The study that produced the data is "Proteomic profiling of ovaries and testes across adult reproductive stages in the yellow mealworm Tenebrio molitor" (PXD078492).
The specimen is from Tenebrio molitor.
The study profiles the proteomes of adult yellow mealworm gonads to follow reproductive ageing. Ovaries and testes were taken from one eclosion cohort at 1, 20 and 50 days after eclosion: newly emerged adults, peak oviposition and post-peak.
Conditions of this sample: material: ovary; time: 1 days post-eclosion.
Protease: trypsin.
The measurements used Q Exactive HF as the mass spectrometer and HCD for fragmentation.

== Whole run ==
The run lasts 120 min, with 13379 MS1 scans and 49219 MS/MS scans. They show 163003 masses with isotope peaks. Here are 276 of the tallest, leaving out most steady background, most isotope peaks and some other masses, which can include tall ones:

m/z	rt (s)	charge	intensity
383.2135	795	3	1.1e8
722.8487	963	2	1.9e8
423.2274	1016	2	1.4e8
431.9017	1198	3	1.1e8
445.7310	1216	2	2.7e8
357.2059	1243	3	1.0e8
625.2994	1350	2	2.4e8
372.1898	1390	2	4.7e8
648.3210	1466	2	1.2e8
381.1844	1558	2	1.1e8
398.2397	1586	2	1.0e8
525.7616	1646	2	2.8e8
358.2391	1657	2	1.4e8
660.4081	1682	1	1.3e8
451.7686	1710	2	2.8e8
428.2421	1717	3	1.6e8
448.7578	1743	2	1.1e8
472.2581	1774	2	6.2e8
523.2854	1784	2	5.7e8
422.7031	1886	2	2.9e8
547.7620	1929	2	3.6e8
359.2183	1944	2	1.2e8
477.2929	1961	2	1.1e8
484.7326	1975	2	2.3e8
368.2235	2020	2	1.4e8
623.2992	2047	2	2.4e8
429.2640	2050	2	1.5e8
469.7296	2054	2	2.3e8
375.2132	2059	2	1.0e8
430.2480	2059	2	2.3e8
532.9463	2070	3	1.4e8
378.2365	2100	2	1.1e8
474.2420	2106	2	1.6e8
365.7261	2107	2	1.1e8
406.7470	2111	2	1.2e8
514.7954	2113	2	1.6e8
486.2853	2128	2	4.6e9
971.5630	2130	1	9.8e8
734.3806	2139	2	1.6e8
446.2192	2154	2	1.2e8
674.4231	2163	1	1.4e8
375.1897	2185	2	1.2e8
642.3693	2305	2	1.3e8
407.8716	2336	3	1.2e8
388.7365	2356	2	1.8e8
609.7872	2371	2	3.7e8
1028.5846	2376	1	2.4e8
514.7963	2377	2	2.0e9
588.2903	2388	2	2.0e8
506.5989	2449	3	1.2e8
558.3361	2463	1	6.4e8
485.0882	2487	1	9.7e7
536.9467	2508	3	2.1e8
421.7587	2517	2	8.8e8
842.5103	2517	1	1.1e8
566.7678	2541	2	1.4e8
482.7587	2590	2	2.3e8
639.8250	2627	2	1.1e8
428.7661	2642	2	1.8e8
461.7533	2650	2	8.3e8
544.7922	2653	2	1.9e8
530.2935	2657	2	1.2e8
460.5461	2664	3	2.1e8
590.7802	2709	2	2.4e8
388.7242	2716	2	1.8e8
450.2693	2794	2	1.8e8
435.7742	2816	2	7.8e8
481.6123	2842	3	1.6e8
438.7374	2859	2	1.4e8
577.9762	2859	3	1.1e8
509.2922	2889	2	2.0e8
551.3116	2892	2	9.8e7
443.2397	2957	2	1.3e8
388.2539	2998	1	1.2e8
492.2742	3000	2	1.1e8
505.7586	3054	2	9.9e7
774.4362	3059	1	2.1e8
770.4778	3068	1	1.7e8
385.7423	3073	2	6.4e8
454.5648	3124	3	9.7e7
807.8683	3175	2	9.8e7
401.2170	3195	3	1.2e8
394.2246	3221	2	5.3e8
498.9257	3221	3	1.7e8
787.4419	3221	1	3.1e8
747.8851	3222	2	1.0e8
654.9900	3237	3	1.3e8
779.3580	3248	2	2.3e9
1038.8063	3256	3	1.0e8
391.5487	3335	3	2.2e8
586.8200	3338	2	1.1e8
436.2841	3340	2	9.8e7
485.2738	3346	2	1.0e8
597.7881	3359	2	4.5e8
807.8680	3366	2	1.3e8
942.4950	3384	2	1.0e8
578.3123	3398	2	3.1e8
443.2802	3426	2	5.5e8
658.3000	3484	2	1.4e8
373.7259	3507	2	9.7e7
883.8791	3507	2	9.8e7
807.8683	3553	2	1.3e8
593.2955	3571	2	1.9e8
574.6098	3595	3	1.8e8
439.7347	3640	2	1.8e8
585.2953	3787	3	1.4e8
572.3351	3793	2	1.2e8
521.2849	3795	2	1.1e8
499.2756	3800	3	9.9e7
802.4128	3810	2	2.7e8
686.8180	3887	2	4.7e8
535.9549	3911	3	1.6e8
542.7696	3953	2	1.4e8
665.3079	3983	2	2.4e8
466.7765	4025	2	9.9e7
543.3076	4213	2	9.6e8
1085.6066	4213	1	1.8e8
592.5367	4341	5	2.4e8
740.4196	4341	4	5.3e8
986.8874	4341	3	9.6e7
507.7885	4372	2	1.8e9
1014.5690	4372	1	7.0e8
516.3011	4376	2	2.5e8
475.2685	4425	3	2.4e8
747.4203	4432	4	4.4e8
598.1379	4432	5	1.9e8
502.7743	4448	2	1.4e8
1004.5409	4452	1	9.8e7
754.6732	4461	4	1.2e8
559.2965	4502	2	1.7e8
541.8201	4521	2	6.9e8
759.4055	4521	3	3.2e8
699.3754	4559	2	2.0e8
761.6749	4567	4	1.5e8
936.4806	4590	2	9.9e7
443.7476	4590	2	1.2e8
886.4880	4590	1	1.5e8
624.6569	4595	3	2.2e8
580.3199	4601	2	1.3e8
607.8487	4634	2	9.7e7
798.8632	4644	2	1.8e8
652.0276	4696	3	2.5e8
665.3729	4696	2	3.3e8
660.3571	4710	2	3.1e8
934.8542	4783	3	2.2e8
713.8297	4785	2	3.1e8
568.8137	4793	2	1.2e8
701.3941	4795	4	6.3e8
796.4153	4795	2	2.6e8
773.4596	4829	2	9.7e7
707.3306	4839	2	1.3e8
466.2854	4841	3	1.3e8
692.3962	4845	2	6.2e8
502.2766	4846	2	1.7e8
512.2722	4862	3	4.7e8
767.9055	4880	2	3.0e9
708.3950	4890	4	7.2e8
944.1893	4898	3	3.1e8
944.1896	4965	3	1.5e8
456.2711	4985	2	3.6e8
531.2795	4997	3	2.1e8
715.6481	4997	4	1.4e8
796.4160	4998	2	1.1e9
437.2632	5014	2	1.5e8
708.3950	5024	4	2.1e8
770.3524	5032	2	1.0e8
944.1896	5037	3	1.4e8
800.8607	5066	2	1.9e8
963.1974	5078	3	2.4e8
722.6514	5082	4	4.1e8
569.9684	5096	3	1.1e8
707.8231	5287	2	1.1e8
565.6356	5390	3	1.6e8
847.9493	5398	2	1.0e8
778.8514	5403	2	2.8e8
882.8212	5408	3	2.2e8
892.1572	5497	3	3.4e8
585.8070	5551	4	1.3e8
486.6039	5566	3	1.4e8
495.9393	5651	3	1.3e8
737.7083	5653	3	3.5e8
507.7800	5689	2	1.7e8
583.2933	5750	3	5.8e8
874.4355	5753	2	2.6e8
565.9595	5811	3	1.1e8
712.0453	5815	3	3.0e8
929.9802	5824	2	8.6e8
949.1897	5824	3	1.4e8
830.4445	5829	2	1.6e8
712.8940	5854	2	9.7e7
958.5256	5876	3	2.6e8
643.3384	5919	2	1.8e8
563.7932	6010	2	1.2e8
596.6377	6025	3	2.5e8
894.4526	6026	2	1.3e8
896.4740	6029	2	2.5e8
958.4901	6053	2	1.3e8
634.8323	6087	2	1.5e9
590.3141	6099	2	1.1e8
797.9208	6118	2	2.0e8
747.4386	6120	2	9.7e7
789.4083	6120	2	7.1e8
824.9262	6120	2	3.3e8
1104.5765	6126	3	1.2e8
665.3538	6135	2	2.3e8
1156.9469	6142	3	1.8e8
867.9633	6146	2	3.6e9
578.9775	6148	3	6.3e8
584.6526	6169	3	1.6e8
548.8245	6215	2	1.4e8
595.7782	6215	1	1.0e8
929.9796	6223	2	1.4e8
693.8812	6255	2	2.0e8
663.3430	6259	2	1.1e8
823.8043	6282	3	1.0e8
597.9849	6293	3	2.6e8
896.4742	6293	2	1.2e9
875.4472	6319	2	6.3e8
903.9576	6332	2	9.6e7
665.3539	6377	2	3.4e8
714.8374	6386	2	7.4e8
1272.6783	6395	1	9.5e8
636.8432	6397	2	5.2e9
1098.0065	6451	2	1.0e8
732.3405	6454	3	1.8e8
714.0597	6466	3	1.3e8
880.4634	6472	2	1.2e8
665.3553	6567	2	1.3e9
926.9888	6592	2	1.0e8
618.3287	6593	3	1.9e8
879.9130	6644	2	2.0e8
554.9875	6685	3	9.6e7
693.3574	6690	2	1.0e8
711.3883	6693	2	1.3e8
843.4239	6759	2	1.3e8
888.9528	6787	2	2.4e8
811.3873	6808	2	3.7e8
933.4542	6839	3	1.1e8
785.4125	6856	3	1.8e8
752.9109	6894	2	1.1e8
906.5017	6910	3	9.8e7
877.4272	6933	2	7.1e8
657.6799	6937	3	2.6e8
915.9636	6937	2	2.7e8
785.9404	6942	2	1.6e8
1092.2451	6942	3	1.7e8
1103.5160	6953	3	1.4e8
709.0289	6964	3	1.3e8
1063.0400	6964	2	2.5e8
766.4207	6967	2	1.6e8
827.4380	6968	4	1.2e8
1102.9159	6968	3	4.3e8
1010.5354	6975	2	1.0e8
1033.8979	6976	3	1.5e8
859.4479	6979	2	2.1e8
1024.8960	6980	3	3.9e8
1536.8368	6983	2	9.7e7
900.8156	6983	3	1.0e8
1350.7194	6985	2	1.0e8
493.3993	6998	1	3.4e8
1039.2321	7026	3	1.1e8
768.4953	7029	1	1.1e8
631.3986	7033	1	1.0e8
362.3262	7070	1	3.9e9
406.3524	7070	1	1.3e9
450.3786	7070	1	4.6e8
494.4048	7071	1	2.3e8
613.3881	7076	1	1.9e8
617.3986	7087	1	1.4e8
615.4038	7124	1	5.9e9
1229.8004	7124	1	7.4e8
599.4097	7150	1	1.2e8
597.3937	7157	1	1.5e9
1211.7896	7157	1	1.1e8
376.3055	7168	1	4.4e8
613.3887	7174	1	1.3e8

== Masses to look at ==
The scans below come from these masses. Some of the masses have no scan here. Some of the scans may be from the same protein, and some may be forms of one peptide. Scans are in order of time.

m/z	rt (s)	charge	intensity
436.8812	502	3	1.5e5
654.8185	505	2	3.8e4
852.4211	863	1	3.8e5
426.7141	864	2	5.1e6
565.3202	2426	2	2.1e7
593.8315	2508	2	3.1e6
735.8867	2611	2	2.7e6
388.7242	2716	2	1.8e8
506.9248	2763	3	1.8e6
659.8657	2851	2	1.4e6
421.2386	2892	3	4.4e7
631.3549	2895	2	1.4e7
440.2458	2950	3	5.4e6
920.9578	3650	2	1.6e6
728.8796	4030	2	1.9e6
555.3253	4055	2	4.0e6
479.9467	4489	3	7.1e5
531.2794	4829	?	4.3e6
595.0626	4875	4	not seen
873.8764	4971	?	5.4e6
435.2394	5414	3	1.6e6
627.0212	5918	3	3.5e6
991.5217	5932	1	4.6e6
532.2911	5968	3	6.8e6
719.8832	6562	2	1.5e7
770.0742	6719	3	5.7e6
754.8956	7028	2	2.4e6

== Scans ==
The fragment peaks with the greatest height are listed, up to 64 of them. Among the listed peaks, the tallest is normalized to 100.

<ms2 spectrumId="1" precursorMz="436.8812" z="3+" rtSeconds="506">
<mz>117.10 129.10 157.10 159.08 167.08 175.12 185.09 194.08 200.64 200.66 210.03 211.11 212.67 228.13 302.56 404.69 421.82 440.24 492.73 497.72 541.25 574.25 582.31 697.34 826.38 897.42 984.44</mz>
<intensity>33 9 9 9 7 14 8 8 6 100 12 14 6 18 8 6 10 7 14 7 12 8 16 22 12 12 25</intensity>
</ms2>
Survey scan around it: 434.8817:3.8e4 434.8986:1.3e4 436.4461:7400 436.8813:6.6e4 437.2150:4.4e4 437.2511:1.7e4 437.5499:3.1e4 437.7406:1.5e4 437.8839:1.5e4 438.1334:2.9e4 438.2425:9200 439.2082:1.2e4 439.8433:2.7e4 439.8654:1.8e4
Leading candidate: VQPSAEDAAHQR
Confidence in the match: confident
Ion assignments: 157.10 is internal-PS-CO; 159.08 is internal-SA; 167.08 is internal-PS-H2O; 175.12 is y1; 185.09 is internal-PS; 211.11 is b2-NH3; 228.13 is b2; 404.69 is y7-H2O²⁺; 440.24 is y3; 492.73 is y9²⁺; 541.25 is y10²⁺; 582.31 is y5; 697.34 is y6; 826.38 is y7; 897.42 is y8; 984.44 is y9

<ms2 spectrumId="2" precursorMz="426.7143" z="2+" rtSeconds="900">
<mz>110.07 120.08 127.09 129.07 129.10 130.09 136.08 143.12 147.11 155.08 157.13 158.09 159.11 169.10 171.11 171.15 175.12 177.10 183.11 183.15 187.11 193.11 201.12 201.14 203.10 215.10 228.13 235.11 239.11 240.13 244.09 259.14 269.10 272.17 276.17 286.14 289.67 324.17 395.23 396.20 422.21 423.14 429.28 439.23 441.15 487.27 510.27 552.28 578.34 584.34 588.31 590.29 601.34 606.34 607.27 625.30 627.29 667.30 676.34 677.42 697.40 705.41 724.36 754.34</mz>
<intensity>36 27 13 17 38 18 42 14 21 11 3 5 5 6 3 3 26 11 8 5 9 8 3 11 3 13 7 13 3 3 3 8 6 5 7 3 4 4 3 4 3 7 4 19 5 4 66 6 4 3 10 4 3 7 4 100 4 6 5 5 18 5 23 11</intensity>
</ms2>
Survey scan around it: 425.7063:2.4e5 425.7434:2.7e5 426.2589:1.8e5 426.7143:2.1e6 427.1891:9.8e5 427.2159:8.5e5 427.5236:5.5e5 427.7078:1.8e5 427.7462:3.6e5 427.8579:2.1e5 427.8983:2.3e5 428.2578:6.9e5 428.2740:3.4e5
Leading candidate: GAVDAYTR
Confidence in the match: fairly confident
Ion assignments: 129.07 is b2; 136.08 is imm(Y); 143.12 is internal-AV-CO; 158.09 is y1-NH3; 171.11 is internal-AV; 175.12 is y1; 187.11 is internal-VD-CO; 215.10 is internal-VD; 228.13 is b3; 235.11 is internal-AY; 259.14 is y2-NH3; 276.17 is y2; 286.14 is internal-AVD; 422.21 is y3-NH3; 439.23 is y3; 510.27 is y4; 625.30 is y5; 724.36 is y6

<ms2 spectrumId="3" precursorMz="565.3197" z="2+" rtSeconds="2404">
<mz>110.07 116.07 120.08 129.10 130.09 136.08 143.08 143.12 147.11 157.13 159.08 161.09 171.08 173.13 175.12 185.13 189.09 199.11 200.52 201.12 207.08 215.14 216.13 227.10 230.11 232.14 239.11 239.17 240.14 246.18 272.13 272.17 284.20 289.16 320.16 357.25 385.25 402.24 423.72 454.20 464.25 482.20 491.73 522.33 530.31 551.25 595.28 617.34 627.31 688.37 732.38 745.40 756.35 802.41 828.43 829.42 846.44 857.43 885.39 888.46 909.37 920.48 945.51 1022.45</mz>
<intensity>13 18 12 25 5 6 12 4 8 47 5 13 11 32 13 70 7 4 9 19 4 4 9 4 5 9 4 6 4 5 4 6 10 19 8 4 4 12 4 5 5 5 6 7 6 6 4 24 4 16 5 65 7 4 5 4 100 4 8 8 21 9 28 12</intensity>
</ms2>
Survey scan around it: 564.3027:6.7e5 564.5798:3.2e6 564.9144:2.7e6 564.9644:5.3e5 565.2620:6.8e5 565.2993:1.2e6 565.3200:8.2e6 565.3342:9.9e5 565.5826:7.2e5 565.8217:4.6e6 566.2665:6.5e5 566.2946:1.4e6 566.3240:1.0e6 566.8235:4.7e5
Leading candidate: ALVTGASQGIGR
Confidence in the match: confident
Ion assignments: 157.13 is a2; 159.08 is internal-TG; 173.13 is internal-VT-CO; 175.12 is y1; 185.13 is b2; 201.12 is internal-VT; 230.11 is internal-TGA; 232.14 is y2; 284.20 is b3; 357.25 is a4; 385.25 is b4; 402.24 is y4; 423.72 is y9²⁺; 464.25 is y10-H2O²⁺; 530.31 is y5; 617.34 is y6; 688.37 is y7; 745.40 is y8; 828.43 is y9-H2O; 829.42 is y9-NH3; 846.44 is y9; 945.51 is y10

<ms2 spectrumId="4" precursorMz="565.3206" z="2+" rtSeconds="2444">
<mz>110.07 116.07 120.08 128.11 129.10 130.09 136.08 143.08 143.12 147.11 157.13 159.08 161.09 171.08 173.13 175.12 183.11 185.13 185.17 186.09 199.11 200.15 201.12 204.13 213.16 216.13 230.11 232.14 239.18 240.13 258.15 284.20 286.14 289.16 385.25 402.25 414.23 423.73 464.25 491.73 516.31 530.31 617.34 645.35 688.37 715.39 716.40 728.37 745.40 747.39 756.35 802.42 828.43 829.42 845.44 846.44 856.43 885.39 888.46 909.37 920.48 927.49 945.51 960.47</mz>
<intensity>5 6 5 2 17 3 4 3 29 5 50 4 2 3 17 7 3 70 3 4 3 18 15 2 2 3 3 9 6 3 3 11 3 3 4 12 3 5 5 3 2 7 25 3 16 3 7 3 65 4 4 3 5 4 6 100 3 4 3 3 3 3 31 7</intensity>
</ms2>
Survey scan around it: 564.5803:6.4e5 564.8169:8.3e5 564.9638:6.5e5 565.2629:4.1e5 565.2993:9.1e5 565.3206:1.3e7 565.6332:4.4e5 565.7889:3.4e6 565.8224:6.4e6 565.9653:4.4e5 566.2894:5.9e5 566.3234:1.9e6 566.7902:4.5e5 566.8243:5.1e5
Same precursor as scan 3. Recurring here: that scan's y4, y5, y6, y7, y8, y9, y9²⁺ and y10.
Leading candidate: ALVTGASQGIGR
Confidence in the match: confident
Ion assignments: 157.13 is a2; 159.08 is internal-TG; 173.13 is internal-VT-CO; 175.12 is y1; 183.11 is internal-VT-H2O; 185.13 is b2; 185.17 is internal-LV-CO; 186.09 is internal-QG; 201.12 is internal-VT; 213.16 is internal-LV; 230.11 is internal-TGA; 232.14 is y2; 240.13 is internal-VTG-H2O; 258.15 is internal-VTG; 284.20 is b3; 385.25 is b4; 402.25 is y4; 423.73 is y9²⁺; 464.25 is y10-H2O²⁺; 530.31 is y5; 617.34 is y6; 688.37 is y7; 728.37 is y8-NH3; 745.40 is y8; 828.43 is y9-H2O; 829.42 is y9-NH3; 846.44 is y9; 945.51 is y10

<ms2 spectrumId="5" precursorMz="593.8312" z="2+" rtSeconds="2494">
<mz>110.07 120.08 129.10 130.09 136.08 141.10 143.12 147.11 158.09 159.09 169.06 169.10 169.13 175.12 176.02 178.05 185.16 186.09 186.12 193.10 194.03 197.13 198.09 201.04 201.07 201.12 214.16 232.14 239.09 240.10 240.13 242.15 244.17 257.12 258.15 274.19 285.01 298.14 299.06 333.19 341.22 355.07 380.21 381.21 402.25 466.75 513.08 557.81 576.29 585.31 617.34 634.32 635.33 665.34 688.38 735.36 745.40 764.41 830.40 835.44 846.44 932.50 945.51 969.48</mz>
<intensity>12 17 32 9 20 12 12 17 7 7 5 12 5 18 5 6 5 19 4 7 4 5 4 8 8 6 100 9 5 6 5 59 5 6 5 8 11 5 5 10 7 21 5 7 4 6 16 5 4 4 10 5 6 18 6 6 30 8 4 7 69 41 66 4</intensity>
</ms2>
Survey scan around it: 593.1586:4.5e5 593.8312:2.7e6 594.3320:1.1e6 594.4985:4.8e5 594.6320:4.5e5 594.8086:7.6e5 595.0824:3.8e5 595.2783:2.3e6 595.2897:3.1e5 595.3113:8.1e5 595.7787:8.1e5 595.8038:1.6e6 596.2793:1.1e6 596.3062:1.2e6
Against scan 4, the neutral mass is about 57.02 Da heavier. Recurring here: scan 4's y1, y2, y4, y6, y7, y8, y9 and y10. Shifted by that mass: that scan's b2 to 242.15, b3 to 341.22.
Leading candidate: [Carbamidomethyl]-ALVTGASQGIGR
Confidence in the match: leaning
Ion assignments: 158.09 is y1-NH3; 175.12 is y1; 186.09 is internal-QG; 201.12 is internal-VT; 214.16 is a2; 232.14 is y2; 240.13 is internal-VTG-H2O; 242.15 is b2; 258.15 is internal-VTG; 341.22 is b3; 402.25 is y4; 617.34 is y6; 688.38 is y7; 745.40 is y8; 846.44 is y9; 945.51 is y10

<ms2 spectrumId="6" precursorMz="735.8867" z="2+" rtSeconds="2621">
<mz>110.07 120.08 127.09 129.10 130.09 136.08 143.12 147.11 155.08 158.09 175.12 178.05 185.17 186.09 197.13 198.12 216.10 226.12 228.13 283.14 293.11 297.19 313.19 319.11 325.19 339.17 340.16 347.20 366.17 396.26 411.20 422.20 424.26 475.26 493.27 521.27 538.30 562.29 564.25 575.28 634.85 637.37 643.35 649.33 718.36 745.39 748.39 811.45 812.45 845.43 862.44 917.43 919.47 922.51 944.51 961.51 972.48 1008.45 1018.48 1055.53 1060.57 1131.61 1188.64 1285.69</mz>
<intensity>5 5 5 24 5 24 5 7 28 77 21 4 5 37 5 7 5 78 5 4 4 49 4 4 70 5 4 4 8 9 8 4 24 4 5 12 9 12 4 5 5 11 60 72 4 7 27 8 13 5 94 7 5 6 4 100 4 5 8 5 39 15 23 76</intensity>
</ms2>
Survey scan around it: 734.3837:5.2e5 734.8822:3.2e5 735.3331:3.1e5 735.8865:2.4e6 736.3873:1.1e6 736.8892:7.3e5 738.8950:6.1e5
Leading candidate: [Carbamidomethyl]-GAPGAVVNVSSQTAR
Confidence in the match: leaning
Ion assignments: 127.09 is internal-PG-CO; 155.08 is internal-PG; 158.09 is a2; 175.12 is y1; 186.09 is b2; 216.10 is internal-SQ; 226.12 is internal-APG; 228.13 is internal-GAV; 283.14 is b3; 313.19 is internal-VVN; 325.19 is internal-PGAV; 340.16 is b4; 347.20 is y3; 411.20 is b5; 424.26 is internal-PGAVV; 475.26 is y4; 538.30 is internal-PGAVVN; 562.29 is y5; 643.35 is y13²⁺; 649.33 is y6; 748.39 is y7; 862.44 is y8; 961.51 is y9; 1060.57 is y10; 1131.61 is y11; 1188.64 is y12; 1285.69 is y13

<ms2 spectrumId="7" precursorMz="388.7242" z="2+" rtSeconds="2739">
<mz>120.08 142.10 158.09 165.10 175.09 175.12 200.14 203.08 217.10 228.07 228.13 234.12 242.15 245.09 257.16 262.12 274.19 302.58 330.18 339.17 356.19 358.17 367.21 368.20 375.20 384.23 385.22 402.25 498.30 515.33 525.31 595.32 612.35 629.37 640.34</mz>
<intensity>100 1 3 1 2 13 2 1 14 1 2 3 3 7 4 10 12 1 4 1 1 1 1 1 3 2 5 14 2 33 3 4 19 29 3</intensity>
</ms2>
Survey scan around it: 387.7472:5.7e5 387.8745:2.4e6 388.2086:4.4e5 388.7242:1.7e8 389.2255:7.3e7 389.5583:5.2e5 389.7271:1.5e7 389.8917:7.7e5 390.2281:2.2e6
Leading candidate: NFILGGR
Confidence in the match: doubtful
Ion assignments: 120.08 is imm(F); 158.09 is y1-NH3; 175.12 is y1; 228.13 is internal-LGG; 234.12 is a2; 245.09 is b2-NH3; 262.12 is b2; 358.17 is b3-NH3; 375.20 is b3; 384.23 is y4-H2O; 385.22 is y4-NH3; 402.25 is y4; 498.30 is y5-NH3; 515.33 is y5

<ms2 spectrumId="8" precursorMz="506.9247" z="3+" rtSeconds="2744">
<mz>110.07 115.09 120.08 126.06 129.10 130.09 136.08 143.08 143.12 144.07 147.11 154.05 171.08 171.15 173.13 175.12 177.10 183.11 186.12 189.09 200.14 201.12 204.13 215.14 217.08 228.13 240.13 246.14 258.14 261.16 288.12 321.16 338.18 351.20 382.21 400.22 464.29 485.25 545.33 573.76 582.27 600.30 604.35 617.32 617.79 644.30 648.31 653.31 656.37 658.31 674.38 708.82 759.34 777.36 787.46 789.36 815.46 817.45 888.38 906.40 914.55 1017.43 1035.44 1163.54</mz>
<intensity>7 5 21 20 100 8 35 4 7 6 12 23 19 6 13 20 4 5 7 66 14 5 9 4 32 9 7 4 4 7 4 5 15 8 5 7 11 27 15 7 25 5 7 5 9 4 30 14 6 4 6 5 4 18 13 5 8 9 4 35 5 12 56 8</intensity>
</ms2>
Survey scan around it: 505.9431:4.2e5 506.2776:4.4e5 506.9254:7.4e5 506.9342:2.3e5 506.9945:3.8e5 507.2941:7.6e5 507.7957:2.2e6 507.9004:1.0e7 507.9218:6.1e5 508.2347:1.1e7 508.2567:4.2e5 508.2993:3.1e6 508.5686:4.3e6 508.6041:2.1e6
Leading candidate: unidentified
Part of the spectrum fits: SEAAKEEEYFYR (3+, m/z 507.90): 175.12 is y1; 217.08 is b2; 288.12 is b3; 338.18 is y2; 485.25 is y3; 648.31 is y4; 777.36 is y5; 906.40 is y6; 1035.44 is y7; 1163.54 is y8

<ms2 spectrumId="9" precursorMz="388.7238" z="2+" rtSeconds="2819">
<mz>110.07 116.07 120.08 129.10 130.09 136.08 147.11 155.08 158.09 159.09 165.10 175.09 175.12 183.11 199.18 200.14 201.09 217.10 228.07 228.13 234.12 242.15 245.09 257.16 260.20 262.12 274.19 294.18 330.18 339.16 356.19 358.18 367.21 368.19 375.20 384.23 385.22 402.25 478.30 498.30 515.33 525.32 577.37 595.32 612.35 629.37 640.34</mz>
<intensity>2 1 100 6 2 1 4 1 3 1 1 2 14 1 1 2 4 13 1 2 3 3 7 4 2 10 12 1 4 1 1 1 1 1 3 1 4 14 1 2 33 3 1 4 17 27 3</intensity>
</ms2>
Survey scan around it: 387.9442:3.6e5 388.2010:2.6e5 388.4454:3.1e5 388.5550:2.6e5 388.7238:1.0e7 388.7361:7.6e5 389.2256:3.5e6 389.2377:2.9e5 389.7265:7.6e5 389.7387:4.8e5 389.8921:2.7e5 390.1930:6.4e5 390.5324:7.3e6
Leading candidate: NFILGGR
Confidence in the match: doubtful
Ion assignments: 120.08 is imm(F); 158.09 is y1-NH3; 175.12 is y1; 228.13 is internal-LGG; 234.12 is a2; 245.09 is b2-NH3; 262.12 is b2; 358.18 is b3-NH3; 375.20 is b3; 384.23 is y4-H2O; 385.22 is y4-NH3; 402.25 is y4; 498.30 is y5-NH3; 515.33 is y5

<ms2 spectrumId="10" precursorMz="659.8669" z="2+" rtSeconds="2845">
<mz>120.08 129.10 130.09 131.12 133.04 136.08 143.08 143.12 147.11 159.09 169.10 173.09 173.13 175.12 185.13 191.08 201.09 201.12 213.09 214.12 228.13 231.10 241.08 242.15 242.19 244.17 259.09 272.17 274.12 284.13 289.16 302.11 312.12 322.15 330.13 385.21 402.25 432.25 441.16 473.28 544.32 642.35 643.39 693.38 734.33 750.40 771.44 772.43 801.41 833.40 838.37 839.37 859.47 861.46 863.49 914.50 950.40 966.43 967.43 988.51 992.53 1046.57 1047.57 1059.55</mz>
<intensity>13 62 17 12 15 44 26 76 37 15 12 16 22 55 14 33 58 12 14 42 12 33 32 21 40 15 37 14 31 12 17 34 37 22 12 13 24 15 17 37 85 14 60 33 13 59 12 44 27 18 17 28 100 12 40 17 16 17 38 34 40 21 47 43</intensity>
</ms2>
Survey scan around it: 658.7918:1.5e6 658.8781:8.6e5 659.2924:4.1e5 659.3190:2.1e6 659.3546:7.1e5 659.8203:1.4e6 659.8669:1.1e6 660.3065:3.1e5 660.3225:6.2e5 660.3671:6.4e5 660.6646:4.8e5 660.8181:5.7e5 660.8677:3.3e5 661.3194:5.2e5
Leading candidate: AAALELGPH[Carbamidomethyl]NIR
Confidence in the match: leaning
Ion assignments: 143.08 is b2; 175.12 is y1; 214.12 is b3; 402.25 is y3; 432.25 is y7²⁺; 693.38 is y5; 750.40 is y6; 863.49 is y7; 992.53 is y8

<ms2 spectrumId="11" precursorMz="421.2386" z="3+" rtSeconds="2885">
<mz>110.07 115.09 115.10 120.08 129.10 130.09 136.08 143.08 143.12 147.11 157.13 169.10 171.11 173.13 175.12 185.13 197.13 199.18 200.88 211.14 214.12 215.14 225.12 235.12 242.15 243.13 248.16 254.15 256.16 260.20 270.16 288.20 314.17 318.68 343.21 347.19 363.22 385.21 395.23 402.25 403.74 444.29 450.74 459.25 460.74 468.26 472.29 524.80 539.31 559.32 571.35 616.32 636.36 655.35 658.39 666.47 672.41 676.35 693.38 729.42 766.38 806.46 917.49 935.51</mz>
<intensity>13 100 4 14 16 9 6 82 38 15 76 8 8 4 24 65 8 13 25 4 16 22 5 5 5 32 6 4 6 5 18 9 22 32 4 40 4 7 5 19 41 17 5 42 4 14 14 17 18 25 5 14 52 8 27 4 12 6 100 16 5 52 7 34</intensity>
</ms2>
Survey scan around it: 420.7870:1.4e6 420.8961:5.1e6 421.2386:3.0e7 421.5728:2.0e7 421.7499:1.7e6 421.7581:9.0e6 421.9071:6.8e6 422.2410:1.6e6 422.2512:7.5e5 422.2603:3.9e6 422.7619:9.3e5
Leading candidate: AAALELGPHNIR
Confidence in the match: confident
Ion assignments: 110.07 is imm(H); 115.09 is a2; 143.08 is b2; 143.12 is internal-LG-CO; 157.13 is internal-AL-CO; 171.11 is internal-LG; 175.12 is y1; 185.13 is internal-AL; 214.12 is b3; 215.14 is internal-LE-CO; 225.12 is internal-LE-H2O; 235.12 is internal-PH; 243.13 is internal-LE; 256.16 is internal-AAL; 270.16 is y4²⁺; 288.20 is y2; 314.17 is internal-ALE; 318.68 is y5²⁺; 347.19 is y6²⁺; 385.21 is internal-AALE; 395.23 is y7-NH3²⁺; 402.25 is y3; 403.74 is y7²⁺; 459.25 is y8-H2O²⁺; 468.26 is y8²⁺; 524.80 is y9²⁺; 539.31 is y4; 636.36 is y5; 676.35 is y6-NH3; 693.38 is y6; 806.46 is y7; 917.49 is y8-H2O; 935.51 is y8

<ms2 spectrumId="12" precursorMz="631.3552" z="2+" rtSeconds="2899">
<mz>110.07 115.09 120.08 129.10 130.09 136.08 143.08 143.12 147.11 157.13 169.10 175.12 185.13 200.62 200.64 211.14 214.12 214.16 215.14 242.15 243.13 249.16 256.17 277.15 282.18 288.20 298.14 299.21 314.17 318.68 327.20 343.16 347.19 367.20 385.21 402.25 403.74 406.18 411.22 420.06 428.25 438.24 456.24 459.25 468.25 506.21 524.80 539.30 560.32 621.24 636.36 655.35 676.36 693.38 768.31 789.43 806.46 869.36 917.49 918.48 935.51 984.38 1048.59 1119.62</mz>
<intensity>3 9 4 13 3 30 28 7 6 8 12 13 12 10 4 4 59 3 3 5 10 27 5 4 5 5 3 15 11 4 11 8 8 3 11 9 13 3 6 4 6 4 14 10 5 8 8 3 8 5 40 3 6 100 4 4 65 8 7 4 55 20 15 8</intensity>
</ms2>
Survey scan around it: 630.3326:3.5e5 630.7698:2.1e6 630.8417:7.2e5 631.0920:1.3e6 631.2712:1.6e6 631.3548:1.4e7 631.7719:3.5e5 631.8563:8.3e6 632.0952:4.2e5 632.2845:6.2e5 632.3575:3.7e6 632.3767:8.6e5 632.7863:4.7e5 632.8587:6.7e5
The same neutral mass as scan 11, at another charge and at about the same time. Shared peaks include that scan's y5, y6, y6²⁺, y7, y7²⁺, y8, y8²⁺ and y9²⁺.
Leading candidate: AAALELGPHNIR
Confidence in the match: confident
Ion assignments: 110.07 is imm(H); 115.09 is a2; 143.08 is b2; 157.13 is internal-AL-CO; 175.12 is y1; 185.13 is internal-AL; 214.12 is b3; 215.14 is internal-LE-CO; 243.13 is internal-LE; 256.17 is internal-AAL; 288.20 is y2; 299.21 is a4; 314.17 is internal-ALE; 327.20 is b4; 347.19 is y6²⁺; 385.21 is internal-AALE; 402.25 is y3; 403.74 is y7²⁺; 406.18 is internal-GPHN; 428.25 is a5; 438.24 is b5-H2O; 456.24 is b5; 459.25 is y8-H2O²⁺; 468.25 is y8²⁺; 524.80 is y9²⁺; 539.30 is y4; 560.32 is y10²⁺; 636.36 is y5; 676.36 is y6-NH3; 693.38 is y6; 789.43 is y7-NH3; 806.46 is y7; 917.49 is y8-H2O; 918.48 is y8-NH3; 935.51 is y8; 1048.59 is y9; 1119.62 is y10

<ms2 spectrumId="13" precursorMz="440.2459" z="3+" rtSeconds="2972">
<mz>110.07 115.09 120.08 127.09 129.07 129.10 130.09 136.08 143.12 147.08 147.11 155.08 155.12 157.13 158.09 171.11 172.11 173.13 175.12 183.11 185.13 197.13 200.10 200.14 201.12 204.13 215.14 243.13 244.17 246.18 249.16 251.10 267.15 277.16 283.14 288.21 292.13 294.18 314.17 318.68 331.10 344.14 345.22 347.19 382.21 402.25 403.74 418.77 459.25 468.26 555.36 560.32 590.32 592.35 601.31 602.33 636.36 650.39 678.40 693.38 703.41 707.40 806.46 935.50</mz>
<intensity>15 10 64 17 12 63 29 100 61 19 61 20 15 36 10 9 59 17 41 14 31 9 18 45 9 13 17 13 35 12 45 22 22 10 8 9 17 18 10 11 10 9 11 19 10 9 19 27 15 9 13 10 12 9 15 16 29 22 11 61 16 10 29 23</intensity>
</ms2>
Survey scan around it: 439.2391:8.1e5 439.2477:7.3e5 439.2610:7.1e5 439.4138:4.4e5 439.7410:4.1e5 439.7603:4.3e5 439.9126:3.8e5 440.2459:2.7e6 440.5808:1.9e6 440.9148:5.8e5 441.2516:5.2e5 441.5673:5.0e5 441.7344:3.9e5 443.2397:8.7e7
Against scan 12, the neutral mass is about 57.02 Da heavier. The peaks in common include that scan's y5, y6, y6²⁺, y7, y7²⁺, y8, y8²⁺ and y10²⁺. Moved by the same mass: that scan's b2 to 200.10.
Leading candidate: [Carbamidomethyl]-AAALELGPHNIR
Confidence in the match: fairly confident
Ion assignments: 110.07 is imm(H); 129.07 is b1; 158.09 is y1-NH3; 172.11 is a2; 175.12 is y1; 200.10 is b2; 288.21 is y2; 314.17 is internal-ALE; 318.68 is y5²⁺; 347.19 is y6²⁺; 402.25 is y3; 403.74 is y7²⁺; 459.25 is b9²⁺; 468.26 is y8²⁺; 560.32 is y10²⁺; 636.36 is y5; 693.38 is y6; 806.46 is y7; 935.50 is y8

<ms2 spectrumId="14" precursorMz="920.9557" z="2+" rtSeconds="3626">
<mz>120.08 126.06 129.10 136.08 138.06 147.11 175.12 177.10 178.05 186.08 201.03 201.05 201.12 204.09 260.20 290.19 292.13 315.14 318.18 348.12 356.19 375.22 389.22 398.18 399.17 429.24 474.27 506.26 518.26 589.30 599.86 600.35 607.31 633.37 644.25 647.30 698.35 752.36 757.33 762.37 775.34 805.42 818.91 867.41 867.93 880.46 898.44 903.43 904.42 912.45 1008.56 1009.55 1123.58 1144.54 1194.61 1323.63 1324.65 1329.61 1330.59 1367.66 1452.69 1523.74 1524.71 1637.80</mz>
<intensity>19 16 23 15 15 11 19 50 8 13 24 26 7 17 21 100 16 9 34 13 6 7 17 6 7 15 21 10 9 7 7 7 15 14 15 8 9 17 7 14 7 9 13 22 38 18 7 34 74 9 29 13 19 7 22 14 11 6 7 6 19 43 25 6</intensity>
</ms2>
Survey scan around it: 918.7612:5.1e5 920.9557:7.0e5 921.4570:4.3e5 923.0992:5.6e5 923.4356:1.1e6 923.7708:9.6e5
Leading candidate: unidentified

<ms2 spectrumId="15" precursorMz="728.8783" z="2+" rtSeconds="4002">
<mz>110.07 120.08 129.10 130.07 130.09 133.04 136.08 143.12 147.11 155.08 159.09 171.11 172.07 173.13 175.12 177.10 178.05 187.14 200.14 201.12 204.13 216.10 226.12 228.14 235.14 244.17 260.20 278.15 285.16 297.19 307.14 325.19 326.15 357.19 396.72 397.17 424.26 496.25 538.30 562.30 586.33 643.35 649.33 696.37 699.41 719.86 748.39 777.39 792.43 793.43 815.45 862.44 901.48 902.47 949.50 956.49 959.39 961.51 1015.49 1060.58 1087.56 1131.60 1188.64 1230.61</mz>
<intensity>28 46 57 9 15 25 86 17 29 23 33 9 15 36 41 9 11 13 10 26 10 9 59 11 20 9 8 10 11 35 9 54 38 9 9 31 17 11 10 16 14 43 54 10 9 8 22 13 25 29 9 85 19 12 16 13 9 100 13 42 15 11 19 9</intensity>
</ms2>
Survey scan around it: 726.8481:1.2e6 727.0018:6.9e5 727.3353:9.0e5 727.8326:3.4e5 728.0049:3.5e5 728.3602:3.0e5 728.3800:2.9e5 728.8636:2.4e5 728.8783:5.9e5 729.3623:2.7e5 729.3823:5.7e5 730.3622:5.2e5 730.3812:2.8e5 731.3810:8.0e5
Leading candidate: [Carbamyl]-GAPGAVVNVSSQTAR
Confidence in the match: fairly confident
Ion assignments: 172.07 is b2; 175.12 is y1; 226.12 is internal-APG; 228.14 is internal-GAV; 325.19 is internal-PGAV; 326.15 is b4; 424.26 is internal-PGAVV; 496.25 is b6; 538.30 is internal-PGAVVN; 562.30 is y5; 643.35 is y13²⁺; 649.33 is y6; 748.39 is y7; 862.44 is y8; 961.51 is y9; 1060.58 is y10; 1188.64 is y12

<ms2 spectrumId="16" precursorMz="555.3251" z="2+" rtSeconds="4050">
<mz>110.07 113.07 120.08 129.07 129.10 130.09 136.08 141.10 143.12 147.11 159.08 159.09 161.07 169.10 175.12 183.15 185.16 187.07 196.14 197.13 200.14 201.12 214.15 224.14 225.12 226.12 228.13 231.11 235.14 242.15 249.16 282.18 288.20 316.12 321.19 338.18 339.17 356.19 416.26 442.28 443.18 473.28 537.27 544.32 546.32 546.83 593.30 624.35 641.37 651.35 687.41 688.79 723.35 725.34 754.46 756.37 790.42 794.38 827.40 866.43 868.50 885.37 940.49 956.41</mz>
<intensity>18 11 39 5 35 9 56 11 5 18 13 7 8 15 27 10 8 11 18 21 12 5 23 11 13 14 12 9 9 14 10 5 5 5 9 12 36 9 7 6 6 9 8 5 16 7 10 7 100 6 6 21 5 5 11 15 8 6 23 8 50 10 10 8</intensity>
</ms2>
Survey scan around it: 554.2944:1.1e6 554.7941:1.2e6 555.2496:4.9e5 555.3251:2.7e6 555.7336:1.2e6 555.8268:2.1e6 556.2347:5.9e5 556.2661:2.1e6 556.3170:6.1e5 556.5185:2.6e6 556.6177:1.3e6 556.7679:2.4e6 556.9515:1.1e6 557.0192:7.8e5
Leading candidate: QLNLPQIQR
Confidence in the match: confident
Ion assignments: 175.12 is y1; 214.15 is a2; 224.14 is b2-H2O; 225.12 is b2-NH3; 242.15 is b2; 321.19 is y5²⁺; 338.18 is b3-H2O; 339.17 is b3-NH3; 356.19 is b3; 416.26 is y3; 544.32 is y4; 546.32 is precursor-H2O²⁺; 624.35 is y5-NH3; 641.37 is y5; 754.46 is y6; 868.50 is y7
Probably co-isolated: APIAYSFPSR (2+, m/z 554.79): 169.10 is b2; 282.18 is b3; 593.30 is y5; 756.37 is y6; 827.40 is y7; 940.49 is y8

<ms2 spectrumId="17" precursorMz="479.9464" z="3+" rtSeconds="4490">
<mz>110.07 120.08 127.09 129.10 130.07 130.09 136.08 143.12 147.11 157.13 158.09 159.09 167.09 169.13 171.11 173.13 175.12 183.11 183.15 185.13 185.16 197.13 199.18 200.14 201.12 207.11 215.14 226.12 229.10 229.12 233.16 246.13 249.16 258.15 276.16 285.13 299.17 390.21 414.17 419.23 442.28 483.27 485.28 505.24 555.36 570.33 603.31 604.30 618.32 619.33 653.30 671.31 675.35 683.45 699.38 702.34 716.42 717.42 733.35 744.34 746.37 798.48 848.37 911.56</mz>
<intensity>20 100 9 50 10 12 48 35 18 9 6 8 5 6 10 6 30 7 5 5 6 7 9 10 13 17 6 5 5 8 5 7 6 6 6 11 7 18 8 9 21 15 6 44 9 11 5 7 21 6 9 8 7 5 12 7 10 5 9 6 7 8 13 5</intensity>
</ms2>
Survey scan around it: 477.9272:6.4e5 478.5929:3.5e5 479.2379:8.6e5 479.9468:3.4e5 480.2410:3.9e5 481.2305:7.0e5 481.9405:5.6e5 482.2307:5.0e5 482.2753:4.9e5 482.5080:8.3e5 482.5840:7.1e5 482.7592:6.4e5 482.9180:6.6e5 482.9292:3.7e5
Leading candidate: VAQPMLDKIPLGR
Confidence in the match: confident
Ion assignments: 143.12 is a2; 158.09 is y1-NH3; 171.11 is b2; 175.12 is y1; 299.17 is b3; 442.28 is y4; 555.36 is y5; 570.33 is y10²⁺; 683.45 is y6; 798.48 is y7; 911.56 is y8

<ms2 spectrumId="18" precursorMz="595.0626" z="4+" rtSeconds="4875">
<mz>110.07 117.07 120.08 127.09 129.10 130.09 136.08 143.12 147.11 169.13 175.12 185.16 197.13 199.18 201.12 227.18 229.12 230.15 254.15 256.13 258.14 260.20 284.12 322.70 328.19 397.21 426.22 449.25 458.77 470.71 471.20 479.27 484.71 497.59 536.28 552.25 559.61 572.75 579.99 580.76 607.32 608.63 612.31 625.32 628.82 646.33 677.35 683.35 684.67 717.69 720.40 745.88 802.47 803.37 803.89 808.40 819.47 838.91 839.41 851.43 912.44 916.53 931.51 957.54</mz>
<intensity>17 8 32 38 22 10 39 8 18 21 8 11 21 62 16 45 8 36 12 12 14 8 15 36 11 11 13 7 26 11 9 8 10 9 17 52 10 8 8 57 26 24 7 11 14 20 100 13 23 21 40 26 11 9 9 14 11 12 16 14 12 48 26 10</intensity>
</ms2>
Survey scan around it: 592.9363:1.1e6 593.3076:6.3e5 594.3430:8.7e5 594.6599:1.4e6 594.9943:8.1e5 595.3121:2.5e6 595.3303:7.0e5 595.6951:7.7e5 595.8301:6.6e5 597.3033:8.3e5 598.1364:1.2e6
Leading candidate: unidentified

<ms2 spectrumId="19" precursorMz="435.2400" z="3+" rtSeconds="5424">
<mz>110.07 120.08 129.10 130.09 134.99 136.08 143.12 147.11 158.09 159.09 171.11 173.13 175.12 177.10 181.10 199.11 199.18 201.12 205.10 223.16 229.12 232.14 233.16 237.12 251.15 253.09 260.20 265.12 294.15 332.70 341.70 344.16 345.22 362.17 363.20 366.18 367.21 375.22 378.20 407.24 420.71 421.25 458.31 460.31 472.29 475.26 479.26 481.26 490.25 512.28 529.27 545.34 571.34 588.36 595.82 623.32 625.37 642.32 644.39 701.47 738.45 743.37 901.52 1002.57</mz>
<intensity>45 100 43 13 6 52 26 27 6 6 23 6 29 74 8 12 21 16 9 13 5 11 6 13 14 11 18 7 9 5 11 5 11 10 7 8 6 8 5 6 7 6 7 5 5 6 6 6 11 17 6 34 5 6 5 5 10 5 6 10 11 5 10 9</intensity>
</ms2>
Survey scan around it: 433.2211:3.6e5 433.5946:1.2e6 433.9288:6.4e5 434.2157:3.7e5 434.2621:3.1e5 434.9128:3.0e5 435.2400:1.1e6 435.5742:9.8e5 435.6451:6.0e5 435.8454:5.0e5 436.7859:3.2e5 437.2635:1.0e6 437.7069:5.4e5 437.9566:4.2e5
Leading candidate: GFPTYLIHDLK
Confidence in the match: confident
Ion assignments: 110.07 is imm(H); 120.08 is imm(F); 129.10 is y1-H2O; 130.09 is y1-NH3; 136.08 is imm(Y); 147.11 is y1; 171.11 is internal-PT-CO; 177.10 is a2; 181.10 is internal-PT-H2O; 199.11 is internal-PT; 201.12 is internal-DL-CO; 205.10 is b2; 223.16 is internal-IH-CO; 229.12 is internal-DL; 237.12 is internal-TY-CO; 251.15 is internal-IH; 253.09 is internal-HD; 260.20 is y2; 265.12 is internal-TY; 344.16 is internal-PTY-H2O; 362.17 is internal-PTY; 366.18 is internal-IHD; 367.21 is y9³⁺; 375.22 is y3; 378.20 is internal-TYL; 475.26 is internal-PTYL; 479.26 is internal-LIHD; 512.28 is y4; 625.37 is y5; 738.45 is y6; 901.52 is y7; 1002.57 is y8

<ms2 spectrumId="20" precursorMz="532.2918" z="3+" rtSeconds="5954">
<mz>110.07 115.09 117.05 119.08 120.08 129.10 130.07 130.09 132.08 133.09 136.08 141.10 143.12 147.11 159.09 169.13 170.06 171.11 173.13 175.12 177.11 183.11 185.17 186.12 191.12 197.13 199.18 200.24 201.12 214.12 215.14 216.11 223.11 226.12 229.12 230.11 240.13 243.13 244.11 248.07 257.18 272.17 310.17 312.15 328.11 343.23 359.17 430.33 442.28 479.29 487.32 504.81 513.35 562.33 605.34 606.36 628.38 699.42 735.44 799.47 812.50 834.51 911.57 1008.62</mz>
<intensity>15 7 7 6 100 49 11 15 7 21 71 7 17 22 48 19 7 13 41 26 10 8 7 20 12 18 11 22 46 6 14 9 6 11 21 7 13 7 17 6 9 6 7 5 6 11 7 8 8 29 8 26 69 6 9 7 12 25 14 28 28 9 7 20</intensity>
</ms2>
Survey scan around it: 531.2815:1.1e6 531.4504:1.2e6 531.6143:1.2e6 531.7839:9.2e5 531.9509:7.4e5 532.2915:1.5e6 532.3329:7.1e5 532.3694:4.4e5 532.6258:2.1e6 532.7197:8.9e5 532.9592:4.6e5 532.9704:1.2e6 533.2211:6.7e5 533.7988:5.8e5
Leading candidate: LGWDDPVLADPLKR
Confidence in the match: confident
Ion assignments: 143.12 is a2; 159.09 is imm(W); 171.11 is b2; 175.12 is y1; 257.18 is y4²⁺; 312.15 is internal-DPV; 328.11 is internal-DDP; 504.81 is y9²⁺; 513.35 is y4; 562.33 is y10²⁺; 628.38 is y5; 699.42 is y6; 812.50 is y7; 911.57 is y8; 1008.62 is y9

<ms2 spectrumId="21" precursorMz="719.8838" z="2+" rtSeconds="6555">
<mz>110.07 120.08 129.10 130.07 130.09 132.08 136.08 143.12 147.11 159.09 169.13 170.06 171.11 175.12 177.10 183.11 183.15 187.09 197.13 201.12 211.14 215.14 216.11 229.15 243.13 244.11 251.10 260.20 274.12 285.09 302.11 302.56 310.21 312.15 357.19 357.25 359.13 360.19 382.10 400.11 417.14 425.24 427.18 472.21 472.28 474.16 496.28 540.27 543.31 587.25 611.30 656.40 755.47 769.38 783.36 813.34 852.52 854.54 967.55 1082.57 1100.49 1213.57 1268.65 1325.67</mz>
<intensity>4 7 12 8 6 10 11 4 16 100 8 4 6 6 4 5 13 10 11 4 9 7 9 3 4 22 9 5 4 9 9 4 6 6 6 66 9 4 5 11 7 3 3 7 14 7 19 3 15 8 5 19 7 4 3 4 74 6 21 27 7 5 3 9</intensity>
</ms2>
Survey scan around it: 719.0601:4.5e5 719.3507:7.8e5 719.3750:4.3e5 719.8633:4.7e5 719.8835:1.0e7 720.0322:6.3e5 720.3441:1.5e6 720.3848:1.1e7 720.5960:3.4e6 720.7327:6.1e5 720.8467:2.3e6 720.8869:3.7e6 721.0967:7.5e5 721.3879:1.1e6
Against scan 20, this peptide measures about 156.10 Da lighter. The peaks in common include that scan's b2. Shifted by that mass: that scan's y4 to 357.25 (y3 here), y6 to 543.31 (y5 here), y7 to 656.40 (y6 here), y8 to 755.47 (y7 here), y9 to 852.52 (y8 here).
Leading candidate: LGWDDPVLADPLK
Confidence in the match: confident
Ion assignments: 129.10 is y1-H2O; 130.09 is y1-NH3; 143.12 is a2; 147.11 is y1; 159.09 is imm(W); 169.13 is internal-PV-CO; 171.11 is b2; 183.15 is internal-PL-CO; 197.13 is internal-PV; 211.14 is internal-PL; 216.11 is internal-GW-CO; 244.11 is internal-GW; 260.20 is y2; 274.12 is internal-WD-CO; 302.11 is internal-WD; 310.21 is internal-PVL; 312.15 is internal-DPV; 357.19 is b3; 357.25 is y3; 359.13 is internal-GWD; 417.14 is internal-WDD; 425.24 is internal-DPVL; 427.18 is internal-DDPV; 474.16 is internal-GWDD; 496.28 is internal-PVLAD; 543.31 is y5; 587.25 is b5; 656.40 is y6; 755.47 is y7; 783.36 is b7; 852.52 is y8; 967.55 is y9; 1082.57 is y10; 1268.65 is y11; 1325.67 is y12

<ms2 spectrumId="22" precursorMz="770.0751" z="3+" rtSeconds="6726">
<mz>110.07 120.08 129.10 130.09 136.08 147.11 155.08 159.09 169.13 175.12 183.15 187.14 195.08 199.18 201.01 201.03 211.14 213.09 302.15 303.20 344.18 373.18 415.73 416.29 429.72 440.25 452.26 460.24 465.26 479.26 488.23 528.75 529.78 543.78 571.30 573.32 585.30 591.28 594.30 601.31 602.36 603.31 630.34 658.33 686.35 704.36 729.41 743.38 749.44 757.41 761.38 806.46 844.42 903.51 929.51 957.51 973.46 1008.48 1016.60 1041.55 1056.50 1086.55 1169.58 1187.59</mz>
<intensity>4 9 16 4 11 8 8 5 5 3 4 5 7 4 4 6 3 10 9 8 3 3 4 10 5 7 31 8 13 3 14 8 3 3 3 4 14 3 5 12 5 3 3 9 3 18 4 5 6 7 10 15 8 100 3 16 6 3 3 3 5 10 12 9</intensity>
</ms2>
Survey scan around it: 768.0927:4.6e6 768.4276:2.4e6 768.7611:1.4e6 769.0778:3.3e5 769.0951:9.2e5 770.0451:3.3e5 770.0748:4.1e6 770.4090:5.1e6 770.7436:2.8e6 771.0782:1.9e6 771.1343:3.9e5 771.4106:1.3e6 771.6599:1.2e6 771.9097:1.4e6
Leading candidate: unassigned

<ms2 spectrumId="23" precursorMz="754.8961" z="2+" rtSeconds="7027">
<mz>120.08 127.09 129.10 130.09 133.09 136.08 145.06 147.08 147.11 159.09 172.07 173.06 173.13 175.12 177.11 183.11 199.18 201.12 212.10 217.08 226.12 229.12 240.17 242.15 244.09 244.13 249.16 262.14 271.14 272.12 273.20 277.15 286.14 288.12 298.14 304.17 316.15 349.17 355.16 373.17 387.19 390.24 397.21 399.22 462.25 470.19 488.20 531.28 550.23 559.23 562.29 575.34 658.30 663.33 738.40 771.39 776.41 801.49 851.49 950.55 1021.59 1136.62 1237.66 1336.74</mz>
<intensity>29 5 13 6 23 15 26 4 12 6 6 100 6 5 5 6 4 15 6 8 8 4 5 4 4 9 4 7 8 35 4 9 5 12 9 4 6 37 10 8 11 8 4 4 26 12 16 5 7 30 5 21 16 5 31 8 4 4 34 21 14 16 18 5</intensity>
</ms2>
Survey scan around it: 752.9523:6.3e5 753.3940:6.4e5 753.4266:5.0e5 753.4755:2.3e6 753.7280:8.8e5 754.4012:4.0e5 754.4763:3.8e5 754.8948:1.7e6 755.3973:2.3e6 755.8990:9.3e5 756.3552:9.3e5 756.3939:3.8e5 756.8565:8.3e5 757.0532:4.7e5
Leading candidate: [Carbamyl]-EVTDAVLYLLSDK
Confidence in the match: fairly confident
Ion assignments: 129.10 is y1-H2O; 130.09 is y1-NH3; 136.08 is imm(Y); 145.06 is a1; 147.11 is y1; 173.06 is b1; 173.13 is internal-VT-CO; 183.11 is internal-VT-H2O; 201.12 is internal-VT; 217.08 is internal-TD; 244.13 is a2; 249.16 is internal-LY-CO; 262.14 is y2; 272.12 is b2; 277.15 is internal-LY; 286.14 is internal-DAV; 288.12 is internal-TDA; 298.14 is internal-VTD-H2O; 316.15 is internal-VTD; 349.17 is y3; 355.16 is b3-H2O; 373.17 is b3; 387.19 is internal-VTDA; 390.24 is internal-LYL; 399.22 is internal-DAVL; 462.25 is y4; 470.19 is b4-H2O; 488.20 is b4; 559.23 is b5; 575.34 is y5; 658.30 is b6; 738.40 is y6; 771.39 is b7; 851.49 is y7; 950.55 is y8; 1021.59 is y9; 1136.62 is y10; 1237.66 is y11; 1336.74 is y12

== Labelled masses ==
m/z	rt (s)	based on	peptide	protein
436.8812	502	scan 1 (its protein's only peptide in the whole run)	VQPSAEDAAHQR	Uncharacterized protein (A0A8J6HQ85) (rests on one peptide)
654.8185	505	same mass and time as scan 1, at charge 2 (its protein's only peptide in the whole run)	VQPSAEDAAHQR	Uncharacterized protein (A0A8J6HQ85) (rests on one peptide)
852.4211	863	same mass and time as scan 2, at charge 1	GAVDAYTR	Death domain-containing protein (A0A8J6L931)
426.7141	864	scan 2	GAVDAYTR	Death domain-containing protein (A0A8J6L931)
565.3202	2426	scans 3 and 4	ALVTGASQGIGR	Death domain-containing protein (A0A8J6L931)
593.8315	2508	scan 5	[Carbamidomethyl]-ALVTGASQGIGR (uncertain)	Death domain-containing protein (A0A8J6L931), if the peptide is right
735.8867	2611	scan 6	[Carbamidomethyl]-GAPGAVVNVSSQTAR (uncertain)	Death domain-containing protein (A0A8J6L931), if the peptide is right
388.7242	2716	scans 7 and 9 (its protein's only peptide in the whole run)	NFILGGR (only a guess)	RNA-directed DNA polymerase (A0A8J6HJE2), if the peptide is right (rests on one peptide)
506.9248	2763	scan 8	no label	-
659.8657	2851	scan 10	AAALELGPH[Carbamidomethyl]NIR (uncertain)	Death domain-containing protein (A0A8J6L931), if the peptide is right
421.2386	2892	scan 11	AAALELGPHNIR	Death domain-containing protein (A0A8J6L931)
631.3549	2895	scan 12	AAALELGPHNIR	Death domain-containing protein (A0A8J6L931)
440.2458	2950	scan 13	[Carbamidomethyl]-AAALELGPHNIR	Death domain-containing protein (A0A8J6L931)
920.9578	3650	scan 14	no label	-
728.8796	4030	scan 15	[Carbamyl]-GAPGAVVNVSSQTAR	Death domain-containing protein (A0A8J6L931)
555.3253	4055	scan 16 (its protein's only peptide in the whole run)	QLNLPQIQR	Charged multivesicular body protein 2a (A0A8J6L8I7) (rests on one peptide)
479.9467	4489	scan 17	VAQPMLDKIPLGR	Death domain-containing protein (A0A8J6L931)
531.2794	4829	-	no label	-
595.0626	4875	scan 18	no label	-
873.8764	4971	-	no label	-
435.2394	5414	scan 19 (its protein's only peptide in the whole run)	GFPTYLIHDLK	Uncharacterized protein (A0A8J6HJG8) (rests on one peptide)
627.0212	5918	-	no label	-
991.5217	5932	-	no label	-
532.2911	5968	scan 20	LGWDDPVLADPLKR	Death domain-containing protein (A0A8J6L931)
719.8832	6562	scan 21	LGWDDPVLADPLK	Death domain-containing protein (A0A8J6L931)
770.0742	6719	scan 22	no label	-
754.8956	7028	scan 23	[Carbamyl]-EVTDAVLYLLSDK	Death domain-containing protein (A0A8J6L931)

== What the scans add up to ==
- Scans 2, 3, 4, 11, 12, 13, 15, 17, 20, 21 and 23: 8 peptides of Death domain-containing protein (GEV33_011212, A0A8J6L931). These scans cover residues 126-140, 154-173, 189-202, 214-226, 266-277 and 948-960 of its 1466 residues. Scans 5, 6 and 10 may belong here too.